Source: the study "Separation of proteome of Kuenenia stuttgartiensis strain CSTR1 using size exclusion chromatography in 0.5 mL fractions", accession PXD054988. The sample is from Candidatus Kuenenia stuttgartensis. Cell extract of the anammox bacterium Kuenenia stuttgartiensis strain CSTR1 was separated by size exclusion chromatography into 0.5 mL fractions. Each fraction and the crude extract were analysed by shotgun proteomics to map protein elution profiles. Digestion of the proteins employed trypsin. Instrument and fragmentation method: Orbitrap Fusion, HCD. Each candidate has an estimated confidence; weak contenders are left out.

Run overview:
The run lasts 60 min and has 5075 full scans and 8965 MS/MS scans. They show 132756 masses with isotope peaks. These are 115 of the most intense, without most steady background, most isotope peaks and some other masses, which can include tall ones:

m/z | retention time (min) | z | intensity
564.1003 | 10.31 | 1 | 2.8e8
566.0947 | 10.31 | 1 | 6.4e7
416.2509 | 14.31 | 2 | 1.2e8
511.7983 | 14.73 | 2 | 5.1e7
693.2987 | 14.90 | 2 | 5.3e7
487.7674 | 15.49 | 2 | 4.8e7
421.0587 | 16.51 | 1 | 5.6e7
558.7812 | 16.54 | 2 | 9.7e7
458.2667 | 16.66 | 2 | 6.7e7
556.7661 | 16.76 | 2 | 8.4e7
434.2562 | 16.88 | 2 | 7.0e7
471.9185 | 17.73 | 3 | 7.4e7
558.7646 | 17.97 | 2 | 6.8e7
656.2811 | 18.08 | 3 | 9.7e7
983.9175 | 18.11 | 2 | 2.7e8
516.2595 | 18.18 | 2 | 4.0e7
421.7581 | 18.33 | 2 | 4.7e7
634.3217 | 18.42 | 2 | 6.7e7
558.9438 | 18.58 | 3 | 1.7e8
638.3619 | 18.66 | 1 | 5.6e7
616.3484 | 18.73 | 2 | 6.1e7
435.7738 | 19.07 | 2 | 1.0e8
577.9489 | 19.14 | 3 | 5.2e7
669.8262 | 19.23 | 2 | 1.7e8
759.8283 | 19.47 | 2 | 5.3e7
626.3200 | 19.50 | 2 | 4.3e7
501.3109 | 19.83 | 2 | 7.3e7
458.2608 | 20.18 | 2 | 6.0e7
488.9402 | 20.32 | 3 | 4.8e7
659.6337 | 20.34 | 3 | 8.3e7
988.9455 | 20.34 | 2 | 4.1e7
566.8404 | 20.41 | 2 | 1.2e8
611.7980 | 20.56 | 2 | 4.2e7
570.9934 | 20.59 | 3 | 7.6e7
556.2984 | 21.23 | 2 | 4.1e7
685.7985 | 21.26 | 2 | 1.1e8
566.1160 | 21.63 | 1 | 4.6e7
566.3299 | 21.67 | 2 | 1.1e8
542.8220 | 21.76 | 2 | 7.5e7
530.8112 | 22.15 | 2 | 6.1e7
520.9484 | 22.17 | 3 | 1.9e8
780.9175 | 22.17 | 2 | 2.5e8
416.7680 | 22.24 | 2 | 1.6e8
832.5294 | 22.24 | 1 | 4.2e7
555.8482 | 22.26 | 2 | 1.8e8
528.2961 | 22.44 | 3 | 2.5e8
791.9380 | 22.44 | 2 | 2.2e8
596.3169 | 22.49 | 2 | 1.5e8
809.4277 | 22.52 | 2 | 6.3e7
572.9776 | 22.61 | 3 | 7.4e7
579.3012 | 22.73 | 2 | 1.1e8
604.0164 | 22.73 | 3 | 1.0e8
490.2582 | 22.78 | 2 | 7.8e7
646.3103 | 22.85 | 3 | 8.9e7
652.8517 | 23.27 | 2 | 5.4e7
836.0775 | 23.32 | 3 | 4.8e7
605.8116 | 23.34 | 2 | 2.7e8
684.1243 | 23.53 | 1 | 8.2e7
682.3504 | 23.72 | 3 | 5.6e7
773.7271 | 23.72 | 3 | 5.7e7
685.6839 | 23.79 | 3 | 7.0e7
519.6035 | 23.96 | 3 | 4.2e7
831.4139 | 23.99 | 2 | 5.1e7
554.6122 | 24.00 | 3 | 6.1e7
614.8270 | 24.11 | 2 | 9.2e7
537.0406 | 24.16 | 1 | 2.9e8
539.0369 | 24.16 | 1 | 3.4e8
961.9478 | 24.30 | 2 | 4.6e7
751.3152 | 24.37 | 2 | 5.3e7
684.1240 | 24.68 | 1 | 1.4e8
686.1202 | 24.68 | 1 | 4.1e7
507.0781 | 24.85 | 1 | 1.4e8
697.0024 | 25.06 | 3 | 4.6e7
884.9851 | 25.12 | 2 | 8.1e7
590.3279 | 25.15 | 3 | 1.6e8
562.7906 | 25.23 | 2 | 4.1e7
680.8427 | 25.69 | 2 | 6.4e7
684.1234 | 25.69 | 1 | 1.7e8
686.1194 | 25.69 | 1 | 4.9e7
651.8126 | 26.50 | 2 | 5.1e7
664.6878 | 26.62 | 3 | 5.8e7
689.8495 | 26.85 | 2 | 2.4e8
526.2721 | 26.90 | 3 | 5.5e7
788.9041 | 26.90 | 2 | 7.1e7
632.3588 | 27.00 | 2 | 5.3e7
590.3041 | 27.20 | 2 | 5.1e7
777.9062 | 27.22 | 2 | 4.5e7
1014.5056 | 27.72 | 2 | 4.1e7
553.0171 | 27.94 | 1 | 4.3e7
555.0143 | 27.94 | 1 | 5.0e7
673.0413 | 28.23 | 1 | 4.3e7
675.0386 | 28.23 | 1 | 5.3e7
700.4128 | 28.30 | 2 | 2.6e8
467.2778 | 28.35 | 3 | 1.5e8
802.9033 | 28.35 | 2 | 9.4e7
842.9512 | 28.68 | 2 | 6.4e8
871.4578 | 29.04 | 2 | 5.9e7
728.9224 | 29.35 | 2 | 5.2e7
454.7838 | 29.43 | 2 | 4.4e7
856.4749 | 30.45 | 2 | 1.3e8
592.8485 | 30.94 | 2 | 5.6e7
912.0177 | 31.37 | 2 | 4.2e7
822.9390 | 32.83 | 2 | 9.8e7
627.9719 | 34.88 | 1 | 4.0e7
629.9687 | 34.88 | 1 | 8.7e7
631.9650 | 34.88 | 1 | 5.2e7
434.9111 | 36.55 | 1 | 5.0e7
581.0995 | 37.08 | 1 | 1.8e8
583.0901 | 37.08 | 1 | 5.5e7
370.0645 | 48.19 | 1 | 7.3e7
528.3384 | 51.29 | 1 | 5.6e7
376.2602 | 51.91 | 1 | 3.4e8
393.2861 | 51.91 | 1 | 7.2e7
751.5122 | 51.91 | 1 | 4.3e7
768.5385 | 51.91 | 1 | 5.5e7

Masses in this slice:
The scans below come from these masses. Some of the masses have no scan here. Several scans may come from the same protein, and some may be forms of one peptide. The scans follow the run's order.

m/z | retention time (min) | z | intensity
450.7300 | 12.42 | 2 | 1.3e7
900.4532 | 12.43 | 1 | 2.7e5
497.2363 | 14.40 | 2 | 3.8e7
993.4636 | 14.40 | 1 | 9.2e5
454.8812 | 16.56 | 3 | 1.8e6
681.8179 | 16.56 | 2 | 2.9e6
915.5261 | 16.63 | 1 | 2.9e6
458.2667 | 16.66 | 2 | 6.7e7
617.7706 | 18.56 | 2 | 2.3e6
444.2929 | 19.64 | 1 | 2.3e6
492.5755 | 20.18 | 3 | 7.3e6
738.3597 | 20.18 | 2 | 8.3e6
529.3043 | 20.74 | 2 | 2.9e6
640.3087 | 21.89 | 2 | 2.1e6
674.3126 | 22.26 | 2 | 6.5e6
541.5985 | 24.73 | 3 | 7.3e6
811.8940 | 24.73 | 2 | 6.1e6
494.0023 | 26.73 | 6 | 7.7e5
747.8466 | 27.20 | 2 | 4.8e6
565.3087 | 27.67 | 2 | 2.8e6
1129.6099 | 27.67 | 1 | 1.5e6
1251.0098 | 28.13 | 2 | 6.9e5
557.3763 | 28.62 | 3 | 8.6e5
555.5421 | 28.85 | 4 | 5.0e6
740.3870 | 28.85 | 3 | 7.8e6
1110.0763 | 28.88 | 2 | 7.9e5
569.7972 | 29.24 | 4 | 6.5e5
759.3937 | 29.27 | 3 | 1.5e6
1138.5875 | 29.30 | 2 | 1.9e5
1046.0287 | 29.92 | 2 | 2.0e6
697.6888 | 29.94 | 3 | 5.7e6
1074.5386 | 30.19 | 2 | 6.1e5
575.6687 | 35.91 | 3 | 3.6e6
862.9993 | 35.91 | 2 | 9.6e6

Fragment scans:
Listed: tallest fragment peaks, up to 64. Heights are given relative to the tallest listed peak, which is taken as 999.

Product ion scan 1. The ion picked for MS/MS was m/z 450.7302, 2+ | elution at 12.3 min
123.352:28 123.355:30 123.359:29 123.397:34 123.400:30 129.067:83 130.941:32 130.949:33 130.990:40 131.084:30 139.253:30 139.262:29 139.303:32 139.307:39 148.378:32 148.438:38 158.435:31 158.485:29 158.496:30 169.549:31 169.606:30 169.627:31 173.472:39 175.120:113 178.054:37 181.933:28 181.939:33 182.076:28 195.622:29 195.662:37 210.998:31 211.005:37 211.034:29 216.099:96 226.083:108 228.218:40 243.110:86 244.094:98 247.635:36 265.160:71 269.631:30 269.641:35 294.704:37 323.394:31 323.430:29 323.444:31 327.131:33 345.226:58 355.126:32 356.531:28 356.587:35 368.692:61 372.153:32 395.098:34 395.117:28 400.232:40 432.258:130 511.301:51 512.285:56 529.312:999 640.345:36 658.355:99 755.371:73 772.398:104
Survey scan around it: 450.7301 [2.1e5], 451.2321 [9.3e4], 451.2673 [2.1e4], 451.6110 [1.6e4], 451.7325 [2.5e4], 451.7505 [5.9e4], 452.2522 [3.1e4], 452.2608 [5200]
Annotation: 175.120 -> y1, 345.226 -> y3, 432.258 -> y4, 529.312 -> y5, 265.160 -> y5++, 658.355 -> y6, 772.398 -> y7, 129.067 -> b2, 243.110 -> b3, 372.153 -> b4, 511.301 -> y5-H2O, 512.285 -> y5-NH3, 640.345 -> y6-H2O, 755.371 -> y7-NH3, 226.083 -> b3-NH3, 355.126 -> b4-NH3, 216.099 -> NE-CO internal, 244.094 -> NE internal
Best match: GANEPSGIR, secure
Source protein: Serine hydroxymethyltransferase (glyA, A0A2C9CE24, Kuenenia stuttgartiensis)

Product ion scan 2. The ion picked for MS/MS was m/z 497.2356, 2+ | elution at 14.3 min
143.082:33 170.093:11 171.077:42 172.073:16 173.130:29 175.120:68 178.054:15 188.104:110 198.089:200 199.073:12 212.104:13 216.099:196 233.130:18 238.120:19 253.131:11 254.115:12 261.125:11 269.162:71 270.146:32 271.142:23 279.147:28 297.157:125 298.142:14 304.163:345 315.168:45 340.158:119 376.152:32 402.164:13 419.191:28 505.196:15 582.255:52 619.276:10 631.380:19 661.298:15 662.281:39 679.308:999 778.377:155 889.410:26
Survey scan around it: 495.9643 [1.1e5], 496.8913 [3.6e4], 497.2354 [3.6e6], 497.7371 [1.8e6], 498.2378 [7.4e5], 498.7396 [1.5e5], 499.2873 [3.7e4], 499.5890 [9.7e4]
Annotation: 175.120 -> y1, 304.163 -> y2, 419.191 -> y3, 582.255 -> y4, 679.308 -> y5, 340.158 -> y5++, 778.377 -> y6, 216.099 -> b2, 315.168 -> b3, 402.164 -> y3-NH3, 661.298 -> y5-H2O, 662.281 -> y5-NH3, 198.089 -> b2-H2O, 199.073 -> b2-NH3, 297.157 -> b3-H2O, 298.142 -> b3-NH3, 188.104 -> a2, 233.130 -> PY-CO internal, 261.125 -> PY internal, 376.152 -> PYD internal, 505.196 -> PYDE internal
Best match: NTVPYDER, secure
Source protein: Serine hydroxymethyltransferase (glyA, A0A2C9CE24, Kuenenia stuttgartiensis)

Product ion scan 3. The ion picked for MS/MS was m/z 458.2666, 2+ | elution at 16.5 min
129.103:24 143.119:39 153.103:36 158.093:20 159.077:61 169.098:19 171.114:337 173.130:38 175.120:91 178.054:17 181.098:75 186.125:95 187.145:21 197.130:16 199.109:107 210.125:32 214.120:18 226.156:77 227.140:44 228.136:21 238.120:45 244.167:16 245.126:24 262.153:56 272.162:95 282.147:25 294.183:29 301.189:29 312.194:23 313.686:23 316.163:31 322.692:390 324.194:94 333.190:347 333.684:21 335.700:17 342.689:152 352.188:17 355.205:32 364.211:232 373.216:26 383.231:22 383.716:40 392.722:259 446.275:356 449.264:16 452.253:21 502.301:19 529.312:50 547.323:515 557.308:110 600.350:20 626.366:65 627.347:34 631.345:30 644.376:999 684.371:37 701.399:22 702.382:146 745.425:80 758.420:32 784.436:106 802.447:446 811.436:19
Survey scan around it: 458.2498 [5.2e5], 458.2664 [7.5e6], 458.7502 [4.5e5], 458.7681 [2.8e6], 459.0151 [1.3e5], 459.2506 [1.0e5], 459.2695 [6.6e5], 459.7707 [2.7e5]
Annotation: 175.120 -> y1, 262.153 -> y2, 333.190 -> y3, 446.275 -> y4, 547.323 -> y5, 644.376 -> y6, 322.692 -> y6++, 745.425 -> y7, 373.216 -> y7++, 802.447 -> y8, 171.114 -> b2, 272.162 -> b3, 158.093 -> y1-NH3, 245.126 -> y2-NH3, 316.163 -> y3-NH3, 529.312 -> y5-H2O, 626.366 -> y6-H2O, 627.347 -> y6-NH3, 313.686 -> y6-H2O++, 364.211 -> y7-H2O++, 784.436 -> y8-H2O, 392.722 -> y8-H2O++, 153.103 -> b2-H2O, 452.253 -> b5-H2O, 143.119 -> a2, 244.167 -> a3, 449.264 -> prec-H2O++, 159.077 -> GT internal, 181.098 -> TP-H2O internal, 199.109 -> TP internal, 294.183 -> PTI-H2O internal, 312.194 -> PTI internal, 383.231 -> PTIA internal
Best match: IGTPTIASR, secure
Source protein: Serine hydroxymethyltransferase (glyA, A0A2C9CE24, Kuenenia stuttgartiensis)

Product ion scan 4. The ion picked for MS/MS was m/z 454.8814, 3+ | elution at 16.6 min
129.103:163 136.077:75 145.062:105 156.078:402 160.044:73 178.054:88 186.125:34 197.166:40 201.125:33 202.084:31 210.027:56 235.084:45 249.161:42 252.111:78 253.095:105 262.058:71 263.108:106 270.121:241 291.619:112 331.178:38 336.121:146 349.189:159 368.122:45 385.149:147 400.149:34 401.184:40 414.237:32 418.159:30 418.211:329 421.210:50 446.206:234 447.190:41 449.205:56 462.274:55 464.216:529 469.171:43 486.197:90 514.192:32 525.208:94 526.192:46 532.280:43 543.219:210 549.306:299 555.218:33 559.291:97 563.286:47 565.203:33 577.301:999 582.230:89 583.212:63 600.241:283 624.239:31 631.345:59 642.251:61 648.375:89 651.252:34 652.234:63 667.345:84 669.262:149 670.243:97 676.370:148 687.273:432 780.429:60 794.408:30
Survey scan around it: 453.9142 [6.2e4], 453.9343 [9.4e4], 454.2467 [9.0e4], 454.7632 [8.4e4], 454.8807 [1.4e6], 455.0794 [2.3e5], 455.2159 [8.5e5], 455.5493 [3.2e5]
Annotation: 156.078 -> y1, 270.121 -> y2, 385.149 -> y3, 486.197 -> y4, 543.219 -> y5, 600.241 -> y6, 687.273 -> y7, 186.125 -> b2, 349.189 -> b3, 464.216 -> b4, 577.301 -> b5, 676.370 -> b6, 252.111 -> y2-H2O, 253.095 -> y2-NH3, 368.122 -> y3-NH3, 469.171 -> y4-NH3, 525.208 -> y5-H2O, 526.192 -> y5-NH3, 263.108 -> y5-H2O++, 582.230 -> y6-H2O, 583.212 -> y6-NH3, 291.619 -> y6-H2O++, 669.262 -> y7-H2O, 670.243 -> y7-NH3, 331.178 -> b3-H2O, 446.206 -> b4-H2O, 447.190 -> b4-NH3, 559.291 -> b5-H2O, 549.306 -> a5, 648.375 -> a6, 449.205 -> prec-NH3+++, 145.062 -> SG internal, 202.084 -> SGG internal, 336.121 -> GYD internal, 136.077 -> immonium Y
Best match: KGYDIVSGGTDNH, secure
Source protein: Serine hydroxymethyltransferase (glyA, A0A2C9CE24, Kuenenia stuttgartiensis)

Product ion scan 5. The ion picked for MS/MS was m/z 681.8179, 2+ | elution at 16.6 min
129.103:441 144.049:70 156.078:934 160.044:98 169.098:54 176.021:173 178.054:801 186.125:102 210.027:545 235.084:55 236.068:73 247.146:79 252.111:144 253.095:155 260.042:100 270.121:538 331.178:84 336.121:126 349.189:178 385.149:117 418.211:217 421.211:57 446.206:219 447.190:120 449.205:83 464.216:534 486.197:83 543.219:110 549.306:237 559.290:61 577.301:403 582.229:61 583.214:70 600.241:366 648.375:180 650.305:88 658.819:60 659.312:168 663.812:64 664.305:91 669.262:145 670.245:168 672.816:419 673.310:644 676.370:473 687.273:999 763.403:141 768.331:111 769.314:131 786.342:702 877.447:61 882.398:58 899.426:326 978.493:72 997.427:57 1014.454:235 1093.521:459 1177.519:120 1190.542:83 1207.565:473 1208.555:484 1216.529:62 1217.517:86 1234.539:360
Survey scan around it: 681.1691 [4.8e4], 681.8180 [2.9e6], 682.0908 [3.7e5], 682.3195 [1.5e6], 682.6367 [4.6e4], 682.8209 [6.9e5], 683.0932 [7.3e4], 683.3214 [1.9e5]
Same neutral mass as scan 4, in a different charge state and at about the same time. Recurring here: scan 4's b6, y1, y2, y3, y4, y5, y6 and y7.
Annotation: 156.078 -> y1, 270.121 -> y2, 385.149 -> y3, 486.197 -> y4, 543.219 -> y5, 600.241 -> y6, 687.273 -> y7, 786.342 -> y8, 899.426 -> y9, 1014.454 -> y10, 1177.519 -> y11, 1234.539 -> y12, 186.125 -> b2, 349.189 -> b3, 464.216 -> b4, 577.301 -> b5, 676.370 -> b6, 763.403 -> b7, 877.447 -> b9, 978.493 -> b10, 1093.521 -> b11, 1207.565 -> b12, 252.111 -> y2-H2O, 253.095 -> y2-NH3, 582.229 -> y6-H2O, 583.214 -> y6-NH3, 669.262 -> y7-H2O, 670.245 -> y7-NH3, 768.331 -> y8-H2O, 769.314 -> y8-NH3, 882.398 -> y9-NH3, 997.427 -> y10-NH3, 1216.529 -> y12-H2O, 1217.517 -> y12-NH3, 169.098 -> b2-NH3, 331.178 -> b3-H2O, 446.206 -> b4-H2O, 447.190 -> b4-NH3, 559.290 -> b5-H2O, 1190.542 -> b12-NH3, 549.306 -> a5, 648.375 -> a6, 672.816 -> prec-H2O++, 673.310 -> prec-NH3++, 336.121 -> GYD internal, 449.205 -> GYDI internal
Best match: KGYDIVSGGTDNH, secure
Source protein: Serine hydroxymethyltransferase (glyA, A0A2C9CE24, Kuenenia stuttgartiensis)

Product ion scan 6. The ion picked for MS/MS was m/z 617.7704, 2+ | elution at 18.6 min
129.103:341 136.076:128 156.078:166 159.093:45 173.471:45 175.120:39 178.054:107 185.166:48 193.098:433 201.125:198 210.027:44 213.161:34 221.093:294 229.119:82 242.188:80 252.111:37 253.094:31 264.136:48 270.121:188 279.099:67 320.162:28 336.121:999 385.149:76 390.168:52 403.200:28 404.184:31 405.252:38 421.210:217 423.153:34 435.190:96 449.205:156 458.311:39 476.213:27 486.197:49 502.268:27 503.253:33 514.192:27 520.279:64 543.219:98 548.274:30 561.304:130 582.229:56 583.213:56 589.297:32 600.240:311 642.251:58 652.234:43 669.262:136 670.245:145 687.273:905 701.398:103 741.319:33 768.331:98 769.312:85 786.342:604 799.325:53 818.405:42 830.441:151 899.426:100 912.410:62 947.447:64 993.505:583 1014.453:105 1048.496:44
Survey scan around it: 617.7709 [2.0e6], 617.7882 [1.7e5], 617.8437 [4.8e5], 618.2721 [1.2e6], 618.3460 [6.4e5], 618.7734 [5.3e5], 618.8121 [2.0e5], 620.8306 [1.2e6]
Relative to scan 5, the neutral mass is about 128.10 Da lighter. The peaks in common include scan 5's y3, y4, y5, y6, y7, y8, y9 and y10. Moved by the same mass: that scan's b3 to 221.093 (b2 here), b4 to 336.121 (b3 here), b5 to 449.205 (b4 here), b6 to 548.274 (b5 here).
Annotation: 156.078 -> y1, 270.121 -> y2, 385.149 -> y3, 486.197 -> y4, 543.219 -> y5, 600.240 -> y6, 687.273 -> y7, 786.342 -> y8, 899.426 -> y9, 1014.453 -> y10, 221.093 -> b2, 336.121 -> b3, 449.205 -> b4, 548.274 -> b5, 252.111 -> y2-H2O, 253.094 -> y2-NH3, 582.229 -> y6-H2O, 583.213 -> y6-NH3, 669.262 -> y7-H2O, 670.245 -> y7-NH3, 768.331 -> y8-H2O, 769.312 -> y8-NH3, 193.098 -> a2, 421.210 -> a4, 520.279 -> a5, 185.166 -> IV-CO internal, 201.125 -> DI-CO internal, 213.161 -> IV internal, 229.119 -> DI internal, 279.099 -> YD internal, 136.076 -> immonium Y
Best match: GYDIVSGGTDNH, secure
Source protein: Serine hydroxymethyltransferase (glyA, A0A2C9CE24, Kuenenia stuttgartiensis)

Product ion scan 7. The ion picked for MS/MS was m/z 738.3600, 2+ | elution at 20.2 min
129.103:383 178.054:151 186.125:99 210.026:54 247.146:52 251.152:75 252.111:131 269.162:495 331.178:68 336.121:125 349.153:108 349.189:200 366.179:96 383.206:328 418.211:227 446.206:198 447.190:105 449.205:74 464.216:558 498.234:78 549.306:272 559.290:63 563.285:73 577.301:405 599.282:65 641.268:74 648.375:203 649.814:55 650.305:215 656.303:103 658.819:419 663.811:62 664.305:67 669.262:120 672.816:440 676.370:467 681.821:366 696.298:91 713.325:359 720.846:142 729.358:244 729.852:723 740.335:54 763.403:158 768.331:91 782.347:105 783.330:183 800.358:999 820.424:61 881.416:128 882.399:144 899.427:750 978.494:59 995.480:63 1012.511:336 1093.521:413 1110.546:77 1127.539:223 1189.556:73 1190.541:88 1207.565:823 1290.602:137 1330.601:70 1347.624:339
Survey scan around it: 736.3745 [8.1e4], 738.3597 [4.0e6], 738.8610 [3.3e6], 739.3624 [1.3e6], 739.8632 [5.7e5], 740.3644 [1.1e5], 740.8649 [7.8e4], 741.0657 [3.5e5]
Against scan 4, the neutral mass is about 113.08 Da heavier. Recurring here: that scan's b2, b3, b4, b5 and b6. Shifted by that mass: scan 4's y1 to 269.162 (y2 here), y2 to 383.206 (y3 here), y3 to 498.234 (y4 here), y4 to 599.282 (y5 here), y5 to 656.303 (y6 here).
Annotation: 269.162 -> y2, 383.206 -> y3, 498.234 -> y4, 599.282 -> y5, 656.303 -> y6, 713.325 -> y7, 800.358 -> y8, 899.427 -> y9, 1012.511 -> y10, 1127.539 -> y11, 1290.602 -> y12, 1347.624 -> y13, 186.125 -> b2, 349.189 -> b3, 464.216 -> b4, 577.301 -> b5, 676.370 -> b6, 763.403 -> b7, 820.424 -> b8, 978.494 -> b10, 1093.521 -> b11, 1207.565 -> b12, 672.816 -> b13++, 251.152 -> y2-H2O, 366.179 -> y3-NH3, 696.298 -> y7-NH3, 782.347 -> y8-H2O, 783.330 -> y8-NH3, 881.416 -> y9-H2O, 882.399 -> y9-NH3, 995.480 -> y10-NH3, 1330.601 -> y13-NH3, 331.178 -> b3-H2O, 446.206 -> b4-H2O, 447.190 -> b4-NH3, 559.290 -> b5-H2O, 1189.556 -> b12-H2O, 1190.541 -> b12-NH3, 663.811 -> b13-H2O++, 664.305 -> b13-NH3++, 549.306 -> a5, 648.375 -> a6, 729.358 -> prec-H2O++, 729.852 -> prec-NH3++, 252.111 -> NH internal, 336.121 -> GYD internal, 449.205 -> GYDI internal
Best match: KGYDIVSGGTDNHL, secure
Source protein: Serine hydroxymethyltransferase (glyA, A0A2C9CE24, Kuenenia stuttgartiensis)

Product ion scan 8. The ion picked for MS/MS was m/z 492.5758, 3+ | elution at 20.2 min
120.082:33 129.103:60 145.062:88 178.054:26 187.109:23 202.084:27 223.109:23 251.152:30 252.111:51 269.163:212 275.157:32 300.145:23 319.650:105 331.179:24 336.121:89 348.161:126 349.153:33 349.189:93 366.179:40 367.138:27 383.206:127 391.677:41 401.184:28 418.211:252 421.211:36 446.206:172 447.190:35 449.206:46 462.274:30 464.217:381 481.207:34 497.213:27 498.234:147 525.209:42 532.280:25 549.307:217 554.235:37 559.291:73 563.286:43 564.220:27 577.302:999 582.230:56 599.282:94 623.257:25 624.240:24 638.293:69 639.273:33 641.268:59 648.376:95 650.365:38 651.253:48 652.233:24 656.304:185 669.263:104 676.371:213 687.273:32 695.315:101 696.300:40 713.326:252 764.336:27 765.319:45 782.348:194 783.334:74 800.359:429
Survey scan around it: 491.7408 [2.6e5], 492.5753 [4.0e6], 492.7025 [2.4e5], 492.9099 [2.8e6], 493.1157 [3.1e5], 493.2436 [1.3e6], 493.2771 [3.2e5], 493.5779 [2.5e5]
Same neutral mass as scan 7, in a different charge state and at about the same time. Shared peaks include scan 7's b6, y2, y3, y4, y5, y6, y7 and y8.
Annotation: 269.163 -> y2, 383.206 -> y3, 498.234 -> y4, 599.282 -> y5, 300.145 -> y5++, 656.304 -> y6, 713.326 -> y7, 800.359 -> y8, 349.189 -> b3, 464.217 -> b4, 577.302 -> b5, 676.371 -> b6, 251.152 -> y2-H2O, 366.179 -> y3-NH3, 481.207 -> y4-NH3, 638.293 -> y6-H2O, 639.273 -> y6-NH3, 319.650 -> y6-H2O++, 695.315 -> y7-H2O, 696.300 -> y7-NH3, 348.161 -> y7-H2O++, 782.348 -> y8-H2O, 783.334 -> y8-NH3, 391.677 -> y8-H2O++, 331.179 -> b3-H2O, 446.206 -> b4-H2O, 447.190 -> b4-NH3, 559.291 -> b5-H2O, 549.307 -> a5, 648.376 -> a6, 145.062 -> SG internal, 187.109 -> VS internal, 202.084 -> SGG internal, 252.111 -> NH internal, 336.121 -> GYD internal, 367.138 -> DNH internal, 449.206 -> GYDI internal
Best match: KGYDIVSGGTDNHL, secure
Source protein: Serine hydroxymethyltransferase (glyA, A0A2C9CE24, Kuenenia stuttgartiensis)

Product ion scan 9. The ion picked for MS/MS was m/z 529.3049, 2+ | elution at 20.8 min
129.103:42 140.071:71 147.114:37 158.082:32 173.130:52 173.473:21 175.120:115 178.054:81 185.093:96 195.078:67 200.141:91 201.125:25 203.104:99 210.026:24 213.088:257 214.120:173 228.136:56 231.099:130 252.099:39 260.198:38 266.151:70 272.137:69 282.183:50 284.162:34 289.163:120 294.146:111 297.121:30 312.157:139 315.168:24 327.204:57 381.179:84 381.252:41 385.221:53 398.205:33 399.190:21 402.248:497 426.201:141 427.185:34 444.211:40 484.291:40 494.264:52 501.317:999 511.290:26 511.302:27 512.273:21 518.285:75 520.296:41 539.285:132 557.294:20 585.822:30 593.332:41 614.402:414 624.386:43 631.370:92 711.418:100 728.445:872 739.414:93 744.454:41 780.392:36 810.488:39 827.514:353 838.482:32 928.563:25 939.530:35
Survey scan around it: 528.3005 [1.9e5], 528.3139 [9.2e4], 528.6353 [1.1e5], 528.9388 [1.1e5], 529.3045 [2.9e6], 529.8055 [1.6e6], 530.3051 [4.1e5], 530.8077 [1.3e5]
Annotation: 175.120 -> y1, 289.163 -> y2, 402.248 -> y3, 501.317 -> y4, 614.402 -> y5, 728.445 -> y6, 827.514 -> y7, 928.563 -> y8, 231.099 -> b2, 444.211 -> b4, 557.294 -> b5, 272.137 -> y2-NH3, 385.221 -> y3-NH3, 484.291 -> y4-NH3, 711.418 -> y6-NH3, 810.488 -> y7-NH3, 213.088 -> b2-H2O, 312.157 -> b3-H2O, 426.201 -> b4-H2O, 427.185 -> b4-NH3, 539.285 -> b5-H2O, 203.104 -> a2, 520.296 -> prec-H2O++, 173.130 -> TV-CO internal, 200.141 -> NI-CO internal, 201.125 -> TV internal, 214.120 -> VN internal, 228.136 -> NI internal, 315.168 -> TVN internal, 327.204 -> VNI internal
Best match: ETVNIVLNR, secure
Source protein: Serine hydroxymethyltransferase (glyA, A0A2C9CE24, Kuenenia stuttgartiensis)

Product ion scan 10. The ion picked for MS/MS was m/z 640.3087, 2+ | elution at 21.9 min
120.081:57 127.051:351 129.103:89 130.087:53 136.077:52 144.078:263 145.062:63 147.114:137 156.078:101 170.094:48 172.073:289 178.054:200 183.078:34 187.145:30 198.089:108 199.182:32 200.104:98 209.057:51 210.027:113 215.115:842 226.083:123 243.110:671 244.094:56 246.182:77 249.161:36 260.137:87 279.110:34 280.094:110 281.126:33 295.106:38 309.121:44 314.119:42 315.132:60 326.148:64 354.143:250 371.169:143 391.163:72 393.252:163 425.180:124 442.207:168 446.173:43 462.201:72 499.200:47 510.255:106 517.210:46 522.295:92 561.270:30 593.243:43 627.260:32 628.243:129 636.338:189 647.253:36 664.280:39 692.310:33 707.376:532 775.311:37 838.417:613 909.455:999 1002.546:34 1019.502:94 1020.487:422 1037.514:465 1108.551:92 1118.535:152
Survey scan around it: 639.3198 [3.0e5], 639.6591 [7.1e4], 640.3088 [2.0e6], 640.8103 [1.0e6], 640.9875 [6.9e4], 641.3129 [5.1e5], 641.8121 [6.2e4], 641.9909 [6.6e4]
Annotation: 147.114 -> y1, 246.182 -> y2, 393.252 -> y3, 522.295 -> y4, 636.338 -> y5, 707.376 -> y6, 838.417 -> y7, 909.455 -> y8, 1037.514 -> y9, 1108.551 -> y10, 172.073 -> b1, 243.110 -> b2, 371.169 -> b3, 442.207 -> b4, 129.103 -> y1-H2O, 130.087 -> y1-NH3, 1019.502 -> y9-H2O, 1020.487 -> y9-NH3, 510.255 -> y9-H2O++, 226.083 -> b2-NH3, 354.143 -> b3-NH3, 425.180 -> b4-NH3, 627.260 -> b6-NH3, 144.078 -> a1, 215.115 -> a2, 200.104 -> AQ internal, 244.094 -> NE internal, 315.132 -> ANE internal, 391.163 -> NEF internal, 446.173 -> MANE internal, 462.201 -> ANEF internal, 120.081 -> immonium F
Best match: [Carbamidomethyl]-NAQAMANEFVK, uncertain
Source protein: Serine hydroxymethyltransferase (glyA, A0A2C9CE24, Kuenenia stuttgartiensis), if the peptide is right

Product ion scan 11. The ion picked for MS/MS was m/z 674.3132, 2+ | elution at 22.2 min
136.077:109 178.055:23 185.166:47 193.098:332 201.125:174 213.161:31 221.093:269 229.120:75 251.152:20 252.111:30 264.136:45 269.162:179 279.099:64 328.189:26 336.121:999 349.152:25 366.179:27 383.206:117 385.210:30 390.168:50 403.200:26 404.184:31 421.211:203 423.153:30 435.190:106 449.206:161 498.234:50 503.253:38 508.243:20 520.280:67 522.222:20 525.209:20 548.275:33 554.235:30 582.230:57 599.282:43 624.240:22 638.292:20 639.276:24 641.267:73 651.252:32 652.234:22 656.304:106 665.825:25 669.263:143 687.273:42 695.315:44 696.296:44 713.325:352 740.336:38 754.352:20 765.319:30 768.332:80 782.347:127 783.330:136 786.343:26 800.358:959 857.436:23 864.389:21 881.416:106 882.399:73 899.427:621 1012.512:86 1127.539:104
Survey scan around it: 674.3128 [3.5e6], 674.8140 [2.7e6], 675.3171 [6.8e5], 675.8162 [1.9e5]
Relative to scan 6, this peptide measures about 113.09 Da heavier. Shared peaks include that scan's b2, b3, b4 and b5. Moved by the same mass: that scan's y1 to 269.162 (y2 here), y2 to 383.206 (y3 here), y3 to 498.234 (y4 here), y4 to 599.282 (y5 here), y5 to 656.304 (y6 here).
Annotation: 269.162 -> y2, 383.206 -> y3, 498.234 -> y4, 599.282 -> y5, 656.304 -> y6, 713.325 -> y7, 800.358 -> y8, 899.427 -> y9, 1012.512 -> y10, 1127.539 -> y11, 221.093 -> b2, 336.121 -> b3, 449.206 -> b4, 548.275 -> b5, 251.152 -> y2-H2O, 366.179 -> y3-NH3, 638.292 -> y6-H2O, 639.276 -> y6-NH3, 695.315 -> y7-H2O, 696.296 -> y7-NH3, 782.347 -> y8-H2O, 783.330 -> y8-NH3, 881.416 -> y9-H2O, 882.399 -> y9-NH3, 193.098 -> a2, 421.211 -> a4, 520.280 -> a5, 185.166 -> IV-CO internal, 201.125 -> DI-CO internal, 213.161 -> IV internal, 229.120 -> DI internal, 252.111 -> NH internal, 279.099 -> YD internal, 328.189 -> DIV internal, 136.077 -> immonium Y
Best match: GYDIVSGGTDNHL, secure
Source protein: Serine hydroxymethyltransferase (glyA, A0A2C9CE24, Kuenenia stuttgartiensis)

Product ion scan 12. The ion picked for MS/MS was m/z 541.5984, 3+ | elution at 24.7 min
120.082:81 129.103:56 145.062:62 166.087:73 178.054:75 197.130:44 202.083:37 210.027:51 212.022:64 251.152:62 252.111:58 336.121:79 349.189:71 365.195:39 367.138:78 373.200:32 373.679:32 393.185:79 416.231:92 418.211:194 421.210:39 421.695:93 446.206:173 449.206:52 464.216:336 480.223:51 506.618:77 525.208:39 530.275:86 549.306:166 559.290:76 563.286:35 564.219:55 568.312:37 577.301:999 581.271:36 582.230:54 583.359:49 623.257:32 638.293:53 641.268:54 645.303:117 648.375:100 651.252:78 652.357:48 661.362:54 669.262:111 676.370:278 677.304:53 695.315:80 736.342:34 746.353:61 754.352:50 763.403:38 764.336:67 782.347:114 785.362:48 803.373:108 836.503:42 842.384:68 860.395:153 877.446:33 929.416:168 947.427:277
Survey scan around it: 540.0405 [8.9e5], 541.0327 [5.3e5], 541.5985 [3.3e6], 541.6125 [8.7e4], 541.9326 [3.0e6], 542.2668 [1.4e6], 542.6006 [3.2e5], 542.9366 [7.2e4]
Relative to scan 8, the neutral mass is about 147.07 Da heavier. Recurring here: scan 8's b3, b4, b5 and b6. Moved by the same mass, divided by the ion's charge: that scan's y2 to 416.231 (y3 here), y3 to 530.275 (y4 here), y4 to 645.303 (y5 here), y5 to 746.353 (y6 here), y5++ to 373.679 (y6++ here).
Annotation: 166.087 -> y1, 416.231 -> y3, 530.275 -> y4, 645.303 -> y5, 746.353 -> y6, 373.679 -> y6++, 803.373 -> y7, 860.395 -> y8, 947.427 -> y9, 349.189 -> b3, 464.216 -> b4, 577.301 -> b5, 676.370 -> b6, 763.403 -> b7, 877.446 -> b9, 785.362 -> y7-H2O, 393.185 -> y7-H2O++, 842.384 -> y8-H2O, 421.695 -> y8-H2O++, 929.416 -> y9-H2O, 446.206 -> b4-H2O, 559.290 -> b5-H2O, 373.200 -> b7-H2O++, 549.306 -> a5, 648.375 -> a6, 145.062 -> SG internal, 202.083 -> SGG internal, 251.152 -> HL internal, 252.111 -> NH internal, 336.121 -> GYD internal, 365.195 -> NHL internal, 367.138 -> DNH internal, 449.206 -> GYDI internal, 480.223 -> DNHL internal, 120.082 -> immonium F
Best match: KGYDIVSGGTDNHLF, secure
Source protein: Serine hydroxymethyltransferase (glyA, A0A2C9CE24, Kuenenia stuttgartiensis)

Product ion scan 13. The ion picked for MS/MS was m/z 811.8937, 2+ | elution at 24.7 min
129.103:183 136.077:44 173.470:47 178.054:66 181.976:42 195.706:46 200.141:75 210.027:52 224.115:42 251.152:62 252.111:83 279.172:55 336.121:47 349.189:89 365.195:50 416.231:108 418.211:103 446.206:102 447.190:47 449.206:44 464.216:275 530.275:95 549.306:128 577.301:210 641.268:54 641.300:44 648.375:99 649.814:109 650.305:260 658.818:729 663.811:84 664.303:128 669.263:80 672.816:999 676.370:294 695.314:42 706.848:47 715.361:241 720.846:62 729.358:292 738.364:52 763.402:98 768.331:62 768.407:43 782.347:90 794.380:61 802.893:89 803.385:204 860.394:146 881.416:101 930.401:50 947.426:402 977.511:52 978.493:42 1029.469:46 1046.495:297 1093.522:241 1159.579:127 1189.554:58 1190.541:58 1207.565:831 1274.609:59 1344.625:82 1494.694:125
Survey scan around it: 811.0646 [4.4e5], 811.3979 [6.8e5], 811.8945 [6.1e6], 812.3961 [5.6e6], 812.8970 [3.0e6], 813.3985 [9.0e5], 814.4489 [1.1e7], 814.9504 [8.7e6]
The same neutral mass as scan 12, at another charge and at about the same time. Recurring here: that scan's b4, b5, b6, b7, y3, y4, y8 and y9.
Annotation: 279.172 -> y2, 416.231 -> y3, 530.275 -> y4, 860.394 -> y8, 947.426 -> y9, 1046.495 -> y10, 1159.579 -> y11, 1274.609 -> y12, 1494.694 -> y14, 349.189 -> b3, 464.216 -> b4, 577.301 -> b5, 676.370 -> b6, 763.402 -> b7, 978.493 -> b10, 1093.522 -> b11, 1207.565 -> b12, 1344.625 -> b13, 672.816 -> b13++, 729.358 -> b14++, 930.401 -> y9-NH3, 1029.469 -> y10-NH3, 446.206 -> b4-H2O, 447.190 -> b4-NH3, 1189.554 -> b12-H2O, 1190.541 -> b12-NH3, 663.811 -> b13-H2O++, 664.303 -> b13-NH3++, 720.846 -> b14-NH3++, 549.306 -> a5, 648.375 -> a6, 802.893 -> prec-H2O++, 803.385 -> prec-NH3++, 224.115 -> NH-CO internal, 251.152 -> HL internal, 252.111 -> NH internal, 336.121 -> GYD internal, 365.195 -> NHL internal, 449.206 -> GYDI internal, 136.077 -> immonium Y
Best match: KGYDIVSGGTDNHLF, secure
Source protein: Serine hydroxymethyltransferase (glyA, A0A2C9CE24, Kuenenia stuttgartiensis)

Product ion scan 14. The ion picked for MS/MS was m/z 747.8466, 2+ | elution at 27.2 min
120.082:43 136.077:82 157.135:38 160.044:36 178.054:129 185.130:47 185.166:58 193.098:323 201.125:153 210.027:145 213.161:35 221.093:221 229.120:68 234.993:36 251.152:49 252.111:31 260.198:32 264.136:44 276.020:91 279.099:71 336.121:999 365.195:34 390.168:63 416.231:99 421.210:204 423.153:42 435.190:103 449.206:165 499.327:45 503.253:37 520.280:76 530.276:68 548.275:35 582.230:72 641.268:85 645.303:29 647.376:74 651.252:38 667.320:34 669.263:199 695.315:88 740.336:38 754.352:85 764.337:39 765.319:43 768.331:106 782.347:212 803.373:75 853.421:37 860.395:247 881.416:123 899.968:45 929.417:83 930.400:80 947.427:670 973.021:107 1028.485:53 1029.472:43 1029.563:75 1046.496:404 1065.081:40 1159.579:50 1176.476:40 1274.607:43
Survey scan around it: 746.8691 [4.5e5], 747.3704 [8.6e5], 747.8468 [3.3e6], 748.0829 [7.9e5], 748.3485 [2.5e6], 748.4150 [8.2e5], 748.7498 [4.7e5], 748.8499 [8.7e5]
Compared with scan 13, the neutral mass is about 128.09 Da lighter. Shared peaks include that scan's y3, y4, y8, y9, y10, y11 and y12. Moved by the same mass: that scan's b3 to 221.093 (b2 here), b4 to 336.121 (b3 here), b5 to 449.206 (b4 here), b6 to 548.275 (b5 here).
Annotation: 416.231 -> y3, 530.276 -> y4, 645.303 -> y5, 803.373 -> y7, 860.395 -> y8, 947.427 -> y9, 1046.496 -> y10, 1159.579 -> y11, 1274.607 -> y12, 221.093 -> b2, 336.121 -> b3, 449.206 -> b4, 548.275 -> b5, 929.417 -> y9-H2O, 930.400 -> y9-NH3, 1028.485 -> y10-H2O, 1029.472 -> y10-NH3, 193.098 -> a2, 421.210 -> a4, 520.280 -> a5, 185.166 -> IV-CO internal, 201.125 -> DI-CO internal, 213.161 -> IV internal, 229.120 -> DI internal, 251.152 -> HL internal, 252.111 -> NH internal, 279.099 -> YD internal, 365.195 -> NHL internal, 120.082 -> immonium F, 136.077 -> immonium Y
Best match: GYDIVSGGTDNHLF, secure
Source protein: Serine hydroxymethyltransferase (glyA, A0A2C9CE24, Kuenenia stuttgartiensis)

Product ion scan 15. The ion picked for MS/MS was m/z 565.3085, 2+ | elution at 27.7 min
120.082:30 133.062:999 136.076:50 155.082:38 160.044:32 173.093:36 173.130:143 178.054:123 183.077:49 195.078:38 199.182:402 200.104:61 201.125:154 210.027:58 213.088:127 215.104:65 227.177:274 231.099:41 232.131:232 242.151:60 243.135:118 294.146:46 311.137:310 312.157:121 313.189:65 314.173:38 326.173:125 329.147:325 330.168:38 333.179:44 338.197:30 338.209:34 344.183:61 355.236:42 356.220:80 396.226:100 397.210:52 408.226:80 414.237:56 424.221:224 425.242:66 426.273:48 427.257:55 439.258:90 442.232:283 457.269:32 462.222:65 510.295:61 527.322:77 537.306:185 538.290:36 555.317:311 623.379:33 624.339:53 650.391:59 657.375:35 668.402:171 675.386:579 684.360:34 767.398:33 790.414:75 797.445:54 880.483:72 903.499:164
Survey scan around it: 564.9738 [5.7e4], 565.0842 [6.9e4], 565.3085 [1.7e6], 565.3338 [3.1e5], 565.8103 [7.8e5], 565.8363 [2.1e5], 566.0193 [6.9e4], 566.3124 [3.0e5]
Annotation: 133.062 -> y1, 232.131 -> y2, 333.179 -> y3, 462.222 -> y4, 329.147 -> b3, 442.232 -> b4, 555.317 -> b5, 668.402 -> b6, 797.445 -> b7, 215.104 -> y2-NH3, 183.077 -> b2-H2O, 311.137 -> b3-H2O, 424.221 -> b4-H2O, 537.306 -> b5-H2O, 538.290 -> b5-NH3, 650.391 -> b6-H2O, 880.483 -> b8-H2O, 173.093 -> a2, 414.237 -> a4, 527.322 -> a5, 173.130 -> TV-CO internal, 199.182 -> IL-CO internal, 200.104 -> AQ internal, 201.125 -> TV internal, 213.088 -> ET-H2O internal, 227.177 -> IL internal, 231.099 -> ET internal, 242.151 -> QI internal, 243.135 -> LE internal, 312.157 -> ETV-H2O internal, 313.189 -> AQI internal, 326.173 -> LET-H2O internal, 330.168 -> ETV internal, 338.209 -> LLE-H2O internal, 344.183 -> LET internal, 355.236 -> QIL internal, 356.220 -> LLE internal, 426.273 -> AQIL internal, 457.269 -> LLET internal
Best match: EAQILLETVN, secure
Source protein: Serine hydroxymethyltransferase (glyA, A0A2C9CE24, Kuenenia stuttgartiensis)

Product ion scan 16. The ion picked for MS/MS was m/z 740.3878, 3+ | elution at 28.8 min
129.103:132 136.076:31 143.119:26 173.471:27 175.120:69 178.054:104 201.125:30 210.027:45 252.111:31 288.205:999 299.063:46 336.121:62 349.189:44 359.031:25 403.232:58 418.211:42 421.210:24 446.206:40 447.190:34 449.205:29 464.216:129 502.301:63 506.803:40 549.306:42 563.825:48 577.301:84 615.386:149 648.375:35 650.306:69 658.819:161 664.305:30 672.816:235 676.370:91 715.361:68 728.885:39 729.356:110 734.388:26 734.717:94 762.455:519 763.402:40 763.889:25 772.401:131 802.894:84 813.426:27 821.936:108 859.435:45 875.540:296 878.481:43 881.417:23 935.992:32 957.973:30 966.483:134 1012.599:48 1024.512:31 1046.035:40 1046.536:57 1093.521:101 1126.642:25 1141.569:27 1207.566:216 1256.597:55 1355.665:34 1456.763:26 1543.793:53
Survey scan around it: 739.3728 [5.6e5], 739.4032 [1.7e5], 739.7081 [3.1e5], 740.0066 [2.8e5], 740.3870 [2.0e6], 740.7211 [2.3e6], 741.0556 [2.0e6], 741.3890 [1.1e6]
Against scan 12, this peptide measures about 596.37 Da heavier. Recurring here: scan 12's b3, b4, b5, b6 and b7. Moved by the same mass: that scan's y1 to 762.455 (y6 here), y3 to 1012.599 (y8 here), y4 to 1126.642 (y9 here), y8 to 1456.763 (y13 here), y9 to 1543.793 (y14 here).
Annotation: 175.120 -> y1, 288.205 -> y2, 403.232 -> y3, 502.301 -> y4, 615.386 -> y5, 762.455 -> y6, 875.540 -> y7, 1012.599 -> y8, 506.803 -> y8++, 1126.642 -> y9, 563.825 -> y9++, 1456.763 -> y13, 728.885 -> y13++, 1543.793 -> y14, 772.401 -> y14++, 821.936 -> y15++, 878.481 -> y16++, 935.992 -> y17++, 1046.035 -> y19++, 349.189 -> b3, 464.216 -> b4, 577.301 -> b5, 676.370 -> b6, 763.402 -> b7, 1093.521 -> b11, 1207.566 -> b12, 672.816 -> b13++, 729.356 -> b14++, 802.894 -> b15++, 859.435 -> b16++, 966.483 -> b18++, 763.889 -> y14-NH3++, 813.426 -> y15-NH3++, 446.206 -> b4-H2O, 447.190 -> b4-NH3, 664.305 -> b13-NH3++, 957.973 -> b18-NH3++, 549.306 -> a5, 648.375 -> a6, 734.388 -> prec-H2O+++, 734.717 -> prec-NH3+++, 252.111 -> NH internal, 336.121 -> GYD internal, 449.205 -> GYDI internal, 136.076 -> immonium Y, 1046.536 -> y19++ iso1
Best match: KGYDIVSGGTDNHLFLVDLR, secure
Source protein: Serine hydroxymethyltransferase (glyA, A0A2C9CE24, Kuenenia stuttgartiensis)

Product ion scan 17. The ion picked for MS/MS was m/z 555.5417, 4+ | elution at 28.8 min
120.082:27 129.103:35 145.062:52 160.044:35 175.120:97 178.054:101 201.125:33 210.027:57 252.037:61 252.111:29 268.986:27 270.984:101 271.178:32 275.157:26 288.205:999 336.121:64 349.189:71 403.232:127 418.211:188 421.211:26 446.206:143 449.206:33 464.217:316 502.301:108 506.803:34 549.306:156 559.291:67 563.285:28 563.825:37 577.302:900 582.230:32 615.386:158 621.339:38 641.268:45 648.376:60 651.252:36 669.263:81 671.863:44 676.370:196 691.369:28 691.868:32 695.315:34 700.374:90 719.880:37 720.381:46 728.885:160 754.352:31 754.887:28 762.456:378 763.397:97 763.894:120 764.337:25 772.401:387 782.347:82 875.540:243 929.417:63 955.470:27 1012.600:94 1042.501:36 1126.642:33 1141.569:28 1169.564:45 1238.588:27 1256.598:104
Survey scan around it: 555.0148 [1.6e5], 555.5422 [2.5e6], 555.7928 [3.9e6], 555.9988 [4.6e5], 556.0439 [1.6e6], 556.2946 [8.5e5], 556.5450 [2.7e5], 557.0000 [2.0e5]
The same neutral mass as scan 16, at another charge and at about the same time. The peaks in common include that scan's y6, y7, y8, y8++, y9, y9++, y13++ and y14++.
Annotation: 175.120 -> y1, 288.205 -> y2, 403.232 -> y3, 502.301 -> y4, 615.386 -> y5, 762.456 -> y6, 875.540 -> y7, 1012.600 -> y8, 506.803 -> y8++, 1126.642 -> y9, 563.825 -> y9++, 621.339 -> y10++, 671.863 -> y11++, 700.374 -> y12++, 728.885 -> y13++, 772.401 -> y14++, 349.189 -> b3, 464.217 -> b4, 577.302 -> b5, 676.370 -> b6, 763.397 -> b7, 271.178 -> y2-NH3, 691.369 -> y12-H2O++, 719.880 -> y13-H2O++, 763.894 -> y14-NH3++, 446.206 -> b4-H2O, 559.291 -> b5-H2O, 549.306 -> a5, 648.376 -> a6, 145.062 -> SG internal, 252.111 -> NH internal, 336.121 -> GYD internal, 449.206 -> GYDI internal, 120.082 -> immonium F, 691.868 -> y12-H2O++ iso1, 720.381 -> y13-H2O++ iso1
Best match: KGYDIVSGGTDNHLFLVDLR, secure
Source protein: Serine hydroxymethyltransferase (glyA, A0A2C9CE24, Kuenenia stuttgartiensis)

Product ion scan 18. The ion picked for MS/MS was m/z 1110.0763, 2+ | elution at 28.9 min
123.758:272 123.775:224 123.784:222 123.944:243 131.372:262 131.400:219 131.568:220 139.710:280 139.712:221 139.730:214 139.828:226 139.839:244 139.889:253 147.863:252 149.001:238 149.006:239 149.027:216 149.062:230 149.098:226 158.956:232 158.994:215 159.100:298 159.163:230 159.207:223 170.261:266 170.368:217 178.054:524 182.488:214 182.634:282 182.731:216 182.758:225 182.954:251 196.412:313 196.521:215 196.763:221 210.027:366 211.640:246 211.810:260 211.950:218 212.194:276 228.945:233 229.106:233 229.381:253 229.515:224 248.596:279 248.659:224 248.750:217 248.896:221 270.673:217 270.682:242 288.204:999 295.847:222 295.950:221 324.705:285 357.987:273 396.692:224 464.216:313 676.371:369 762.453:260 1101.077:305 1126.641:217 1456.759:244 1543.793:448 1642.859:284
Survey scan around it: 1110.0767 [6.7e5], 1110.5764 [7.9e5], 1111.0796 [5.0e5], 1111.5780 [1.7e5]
The same neutral mass as scan 17, at another charge and at about the same time. Recurring here: scan 17's b4, b6, y2, y6 and y9.
Annotation: 288.204 -> y2, 762.453 -> y6, 1126.641 -> y9, 1456.759 -> y13, 1543.793 -> y14, 1642.859 -> y15, 464.216 -> b4, 676.371 -> b6, 1101.077 -> prec-H2O++
Best match: KGYDIVSGGTDNHLFLVDLR, probable
Source protein: Serine hydroxymethyltransferase (glyA, A0A2C9CE24, Kuenenia stuttgartiensis)

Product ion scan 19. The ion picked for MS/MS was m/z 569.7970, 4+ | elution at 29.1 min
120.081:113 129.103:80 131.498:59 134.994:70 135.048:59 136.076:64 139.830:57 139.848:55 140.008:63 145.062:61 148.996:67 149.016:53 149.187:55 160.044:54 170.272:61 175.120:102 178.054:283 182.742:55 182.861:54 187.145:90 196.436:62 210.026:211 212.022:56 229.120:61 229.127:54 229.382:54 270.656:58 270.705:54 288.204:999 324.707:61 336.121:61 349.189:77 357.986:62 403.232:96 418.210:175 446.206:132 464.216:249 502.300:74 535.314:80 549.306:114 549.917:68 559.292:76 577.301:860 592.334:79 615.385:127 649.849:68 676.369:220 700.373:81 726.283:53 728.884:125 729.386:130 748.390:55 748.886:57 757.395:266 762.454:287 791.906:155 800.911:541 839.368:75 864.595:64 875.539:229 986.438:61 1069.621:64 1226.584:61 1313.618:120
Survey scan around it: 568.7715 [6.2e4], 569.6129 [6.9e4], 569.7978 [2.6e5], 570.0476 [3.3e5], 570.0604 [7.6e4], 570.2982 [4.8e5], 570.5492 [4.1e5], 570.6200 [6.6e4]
Relative to scan 16, this peptide measures about 57.02 Da heavier. Shared peaks include that scan's b6, y1, y2, y3, y4, y5, y6 and y7. Moved by the same mass, divided by the ion's charge: that scan's y8 to 1069.621, y8++ to 535.314, y9++ to 592.334, y13++ to 757.395, y14++ to 800.911.
Annotation: 175.120 -> y1, 288.204 -> y2, 403.232 -> y3, 502.300 -> y4, 615.385 -> y5, 762.454 -> y6, 875.539 -> y7, 1069.621 -> y8, 535.314 -> y8++, 592.334 -> y9++, 649.849 -> y10++, 700.373 -> y11++, 728.884 -> y12++, 757.395 -> y13++, 800.911 -> y14++, 349.189 -> b3, 464.216 -> b4, 577.301 -> b5, 676.369 -> b6, 748.390 -> y13-H2O++, 748.886 -> y13-NH3++, 791.906 -> y14-H2O++, 446.206 -> b4-H2O, 559.292 -> b5-H2O, 549.306 -> a5, 145.062 -> SG internal, 229.120 -> DI internal, 336.121 -> GYD internal, 120.081 -> immonium F, 136.076 -> immonium Y, 729.386 -> y12++ iso1
Best match: KGYDIVSGGTDNH[Carbamidomethyl]LFLVDLR, probable
Source protein: Serine hydroxymethyltransferase (glyA, A0A2C9CE24, Kuenenia stuttgartiensis)

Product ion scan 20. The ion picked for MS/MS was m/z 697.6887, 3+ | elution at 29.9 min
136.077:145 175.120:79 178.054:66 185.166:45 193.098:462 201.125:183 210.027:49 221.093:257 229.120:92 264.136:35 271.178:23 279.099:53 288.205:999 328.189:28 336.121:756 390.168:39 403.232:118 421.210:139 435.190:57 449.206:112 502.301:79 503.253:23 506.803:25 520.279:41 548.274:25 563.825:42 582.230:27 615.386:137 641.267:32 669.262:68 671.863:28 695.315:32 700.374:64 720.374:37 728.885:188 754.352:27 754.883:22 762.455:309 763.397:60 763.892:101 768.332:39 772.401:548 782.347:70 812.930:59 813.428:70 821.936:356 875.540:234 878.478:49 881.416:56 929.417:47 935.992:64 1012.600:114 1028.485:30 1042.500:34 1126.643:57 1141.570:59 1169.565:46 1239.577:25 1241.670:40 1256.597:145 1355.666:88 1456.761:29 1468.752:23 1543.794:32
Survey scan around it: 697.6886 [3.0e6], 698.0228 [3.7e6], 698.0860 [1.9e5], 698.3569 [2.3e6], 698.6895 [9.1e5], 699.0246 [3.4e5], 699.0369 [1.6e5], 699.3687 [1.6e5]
Compared with scan 17, this peptide measures about 128.09 Da lighter. Recurring here: that scan's y8, y8++, y9, y9++, y11++, y12++, y13++ and y14++. Moved by the same mass: that scan's b3 to 221.093 (b2 here), b4 to 336.121 (b3 here), b5 to 449.206 (b4 here), b6 to 548.274 (b5 here).
Annotation: 175.120 -> y1, 288.205 -> y2, 403.232 -> y3, 502.301 -> y4, 615.386 -> y5, 762.455 -> y6, 875.540 -> y7, 1012.600 -> y8, 506.803 -> y8++, 1126.643 -> y9, 563.825 -> y9++, 1241.670 -> y10, 671.863 -> y11++, 700.374 -> y12++, 1456.761 -> y13, 728.885 -> y13++, 1543.794 -> y14, 772.401 -> y14++, 821.936 -> y15++, 878.478 -> y16++, 935.992 -> y17++, 221.093 -> b2, 336.121 -> b3, 449.206 -> b4, 548.274 -> b5, 271.178 -> y2-NH3, 720.374 -> y13-NH3++, 763.397 -> y14-H2O++, 763.892 -> y14-NH3++, 812.930 -> y15-H2O++, 813.428 -> y15-NH3++, 193.098 -> a2, 421.210 -> a4, 520.279 -> a5, 201.125 -> DI-CO internal, 229.120 -> DI internal, 279.099 -> YD internal, 328.189 -> DIV internal, 136.077 -> immonium Y
Best match: GYDIVSGGTDNHLFLVDLR, secure
Source protein: Serine hydroxymethyltransferase (glyA, A0A2C9CE24, Kuenenia stuttgartiensis)

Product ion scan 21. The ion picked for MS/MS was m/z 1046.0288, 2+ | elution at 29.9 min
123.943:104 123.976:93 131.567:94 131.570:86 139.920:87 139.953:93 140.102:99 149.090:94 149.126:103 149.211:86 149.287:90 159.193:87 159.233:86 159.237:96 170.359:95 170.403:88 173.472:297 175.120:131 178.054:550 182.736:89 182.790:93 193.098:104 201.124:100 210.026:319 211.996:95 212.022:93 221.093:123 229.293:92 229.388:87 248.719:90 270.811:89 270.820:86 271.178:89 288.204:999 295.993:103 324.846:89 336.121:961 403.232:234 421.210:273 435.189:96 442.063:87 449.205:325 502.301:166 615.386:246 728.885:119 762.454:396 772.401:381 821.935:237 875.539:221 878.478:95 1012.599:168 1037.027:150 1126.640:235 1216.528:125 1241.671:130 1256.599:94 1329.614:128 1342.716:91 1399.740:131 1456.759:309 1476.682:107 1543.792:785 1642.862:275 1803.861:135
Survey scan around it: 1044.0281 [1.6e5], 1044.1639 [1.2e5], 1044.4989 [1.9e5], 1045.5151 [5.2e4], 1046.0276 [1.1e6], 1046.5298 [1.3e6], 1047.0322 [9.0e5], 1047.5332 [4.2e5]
Same neutral mass as scan 20, at another charge and at about the same time. Shared peaks include scan 20's y9, y10, y13, y13++, y14, y14++, y15++ and y16++.
Annotation: 175.120 -> y1, 288.204 -> y2, 403.232 -> y3, 502.301 -> y4, 615.386 -> y5, 762.454 -> y6, 875.539 -> y7, 1012.599 -> y8, 1126.640 -> y9, 1241.671 -> y10, 1342.716 -> y11, 1399.740 -> y12, 1456.759 -> y13, 728.885 -> y13++, 1543.792 -> y14, 772.401 -> y14++, 1642.862 -> y15, 821.935 -> y15++, 878.478 -> y16++, 221.093 -> b2, 336.121 -> b3, 449.205 -> b4, 1216.528 -> b12, 1329.614 -> b13, 1476.682 -> b14, 1803.861 -> b17, 271.178 -> y2-NH3, 193.098 -> a2, 421.210 -> a4, 1037.027 -> prec-H2O++
Best match: GYDIVSGGTDNHLFLVDLR, secure
Source protein: Serine hydroxymethyltransferase (glyA, A0A2C9CE24, Kuenenia stuttgartiensis)

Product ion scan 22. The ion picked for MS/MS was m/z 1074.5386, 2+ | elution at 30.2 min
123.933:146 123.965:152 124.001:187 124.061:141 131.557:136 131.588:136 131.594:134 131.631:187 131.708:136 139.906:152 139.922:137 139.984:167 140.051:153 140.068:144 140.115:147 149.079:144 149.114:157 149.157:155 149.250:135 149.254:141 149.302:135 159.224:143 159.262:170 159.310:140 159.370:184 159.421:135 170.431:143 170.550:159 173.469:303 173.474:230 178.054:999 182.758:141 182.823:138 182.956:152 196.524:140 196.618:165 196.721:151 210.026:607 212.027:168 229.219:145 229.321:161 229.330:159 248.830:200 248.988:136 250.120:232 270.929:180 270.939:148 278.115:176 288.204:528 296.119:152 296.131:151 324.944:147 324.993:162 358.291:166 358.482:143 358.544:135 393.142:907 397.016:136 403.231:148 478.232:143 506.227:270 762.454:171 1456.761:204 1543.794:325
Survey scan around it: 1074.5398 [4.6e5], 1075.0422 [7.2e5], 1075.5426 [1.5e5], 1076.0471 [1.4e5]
Annotation: 288.204 -> y2, 403.231 -> y3, 762.454 -> y6, 1456.761 -> y13, 1543.794 -> y14, 278.115 -> b2, 393.142 -> b3, 506.227 -> b4, 250.120 -> a2, 478.232 -> a4
Best match: [Carbamidomethyl]-GYDIVSGGTDNHLFLVDLR, outside chance
Source protein: Serine hydroxymethyltransferase (glyA, A0A2C9CE24, Kuenenia stuttgartiensis), if the peptide is right

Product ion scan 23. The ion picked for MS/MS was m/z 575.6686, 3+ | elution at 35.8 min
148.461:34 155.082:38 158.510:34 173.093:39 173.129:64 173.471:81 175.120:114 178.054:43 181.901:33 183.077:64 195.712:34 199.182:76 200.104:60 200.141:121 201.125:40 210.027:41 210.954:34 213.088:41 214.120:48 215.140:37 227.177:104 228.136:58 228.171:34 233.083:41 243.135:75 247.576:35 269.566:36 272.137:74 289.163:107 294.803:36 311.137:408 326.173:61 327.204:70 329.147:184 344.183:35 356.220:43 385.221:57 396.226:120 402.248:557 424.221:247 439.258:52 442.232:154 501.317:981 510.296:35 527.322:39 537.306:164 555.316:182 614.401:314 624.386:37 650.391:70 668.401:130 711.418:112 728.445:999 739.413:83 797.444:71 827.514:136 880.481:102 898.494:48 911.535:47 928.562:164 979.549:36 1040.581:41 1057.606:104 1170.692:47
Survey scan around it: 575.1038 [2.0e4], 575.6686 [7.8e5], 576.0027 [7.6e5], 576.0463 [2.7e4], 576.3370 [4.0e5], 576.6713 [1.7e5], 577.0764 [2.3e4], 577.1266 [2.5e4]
Against scan 15, this peptide measures about 595.38 Da heavier. The peaks in common include that scan's b3, b4, b5, b6 and b7. Moved by the same mass: that scan's y1 to 728.445 (y6 here), y2 to 827.514 (y7 here), y3 to 928.562 (y8 here), y4 to 1057.606 (y9 here).
Annotation: 175.120 -> y1, 289.163 -> y2, 402.248 -> y3, 501.317 -> y4, 614.401 -> y5, 728.445 -> y6, 827.514 -> y7, 928.562 -> y8, 1057.606 -> y9, 1170.692 -> y10, 329.147 -> b3, 442.232 -> b4, 555.316 -> b5, 668.401 -> b6, 797.444 -> b7, 898.494 -> b8, 272.137 -> y2-NH3, 385.221 -> y3-NH3, 711.418 -> y6-NH3, 911.535 -> y8-NH3, 1040.581 -> y9-NH3, 183.077 -> b2-H2O, 311.137 -> b3-H2O, 424.221 -> b4-H2O, 537.306 -> b5-H2O, 650.391 -> b6-H2O, 880.481 -> b8-H2O, 979.549 -> b9-H2O, 173.093 -> a2, 527.322 -> a5, 173.129 -> TV-CO internal, 199.182 -> IL-CO internal, 200.104 -> AQ internal, 200.141 -> NI-CO internal, 201.125 -> TV internal, 214.120 -> VN internal, 215.140 -> LE-CO internal, 227.177 -> IL internal, 228.136 -> NI internal, 243.135 -> LE internal, 326.173 -> LET-H2O internal, 327.204 -> VNI internal, 344.183 -> LET internal, 356.220 -> LLE internal
Best match: EAQILLETVNIVLNR, secure
Source protein: Serine hydroxymethyltransferase (glyA, A0A2C9CE24, Kuenenia stuttgartiensis)

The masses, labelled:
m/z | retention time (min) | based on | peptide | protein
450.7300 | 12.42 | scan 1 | GANEPSGIR | glyA
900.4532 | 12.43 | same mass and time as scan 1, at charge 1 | GANEPSGIR | glyA
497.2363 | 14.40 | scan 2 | NTVPYDER | glyA
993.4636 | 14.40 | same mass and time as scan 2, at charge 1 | NTVPYDER | glyA
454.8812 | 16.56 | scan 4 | KGYDIVSGGTDNH | glyA
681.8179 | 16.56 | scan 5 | KGYDIVSGGTDNH | glyA
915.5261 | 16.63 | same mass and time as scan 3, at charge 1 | IGTPTIASR | glyA
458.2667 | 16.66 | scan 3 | IGTPTIASR | glyA
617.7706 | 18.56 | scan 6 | GYDIVSGGTDNH | glyA
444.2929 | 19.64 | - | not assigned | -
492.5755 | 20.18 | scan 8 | KGYDIVSGGTDNHL | glyA
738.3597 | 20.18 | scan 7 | KGYDIVSGGTDNHL | glyA
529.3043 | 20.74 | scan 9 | ETVNIVLNR | glyA
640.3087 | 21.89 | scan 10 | [Carbamidomethyl]-NAQAMANEFVK (uncertain) | glyA, if the peptide is right
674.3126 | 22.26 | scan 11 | GYDIVSGGTDNHL | glyA
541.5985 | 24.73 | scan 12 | KGYDIVSGGTDNHLF | glyA
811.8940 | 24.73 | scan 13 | KGYDIVSGGTDNHLF | glyA
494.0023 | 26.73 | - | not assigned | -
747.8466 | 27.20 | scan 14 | GYDIVSGGTDNHLF | glyA
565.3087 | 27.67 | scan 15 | EAQILLETVN | glyA
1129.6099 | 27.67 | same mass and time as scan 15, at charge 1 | EAQILLETVN | glyA
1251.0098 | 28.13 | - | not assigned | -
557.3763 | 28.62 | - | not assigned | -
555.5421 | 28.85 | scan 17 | KGYDIVSGGTDNHLFLVDLR | glyA
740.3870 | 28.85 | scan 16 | KGYDIVSGGTDNHLFLVDLR | glyA
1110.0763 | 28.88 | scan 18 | KGYDIVSGGTDNHLFLVDLR | glyA
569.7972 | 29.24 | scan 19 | KGYDIVSGGTDNH[Carbamidomethyl]LFLVDLR | glyA
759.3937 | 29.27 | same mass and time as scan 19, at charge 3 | KGYDIVSGGTDNH[Carbamidomethyl]LFLVDLR | glyA
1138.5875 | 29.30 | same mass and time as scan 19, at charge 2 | KGYDIVSGGTDNH[Carbamidomethyl]LFLVDLR | glyA
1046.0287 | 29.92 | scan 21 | GYDIVSGGTDNHLFLVDLR | glyA
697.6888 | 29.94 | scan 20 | GYDIVSGGTDNHLFLVDLR | glyA
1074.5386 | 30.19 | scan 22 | [Carbamidomethyl]-GYDIVSGGTDNHLFLVDLR (only a guess) | glyA, if the peptide is right
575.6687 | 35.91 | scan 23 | EAQILLETVNIVLNR | glyA
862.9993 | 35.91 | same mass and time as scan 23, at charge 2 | EAQILLETVNIVLNR | glyA

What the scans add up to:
- Scans 1, 2, 3, 4, 5, 6, 7, 8, 9, 11, 12, 13, 14, 15, 16, 17, 18, 19, 20, 21 and 23: 14 peptides of Serine hydroxymethyltransferase (glyA, A0A2C9CE24, Kuenenia stuttgartiensis). These scans cover residues 299-318 and 326-366 of its 419 residues. Scans 10 and 22 may belong here too.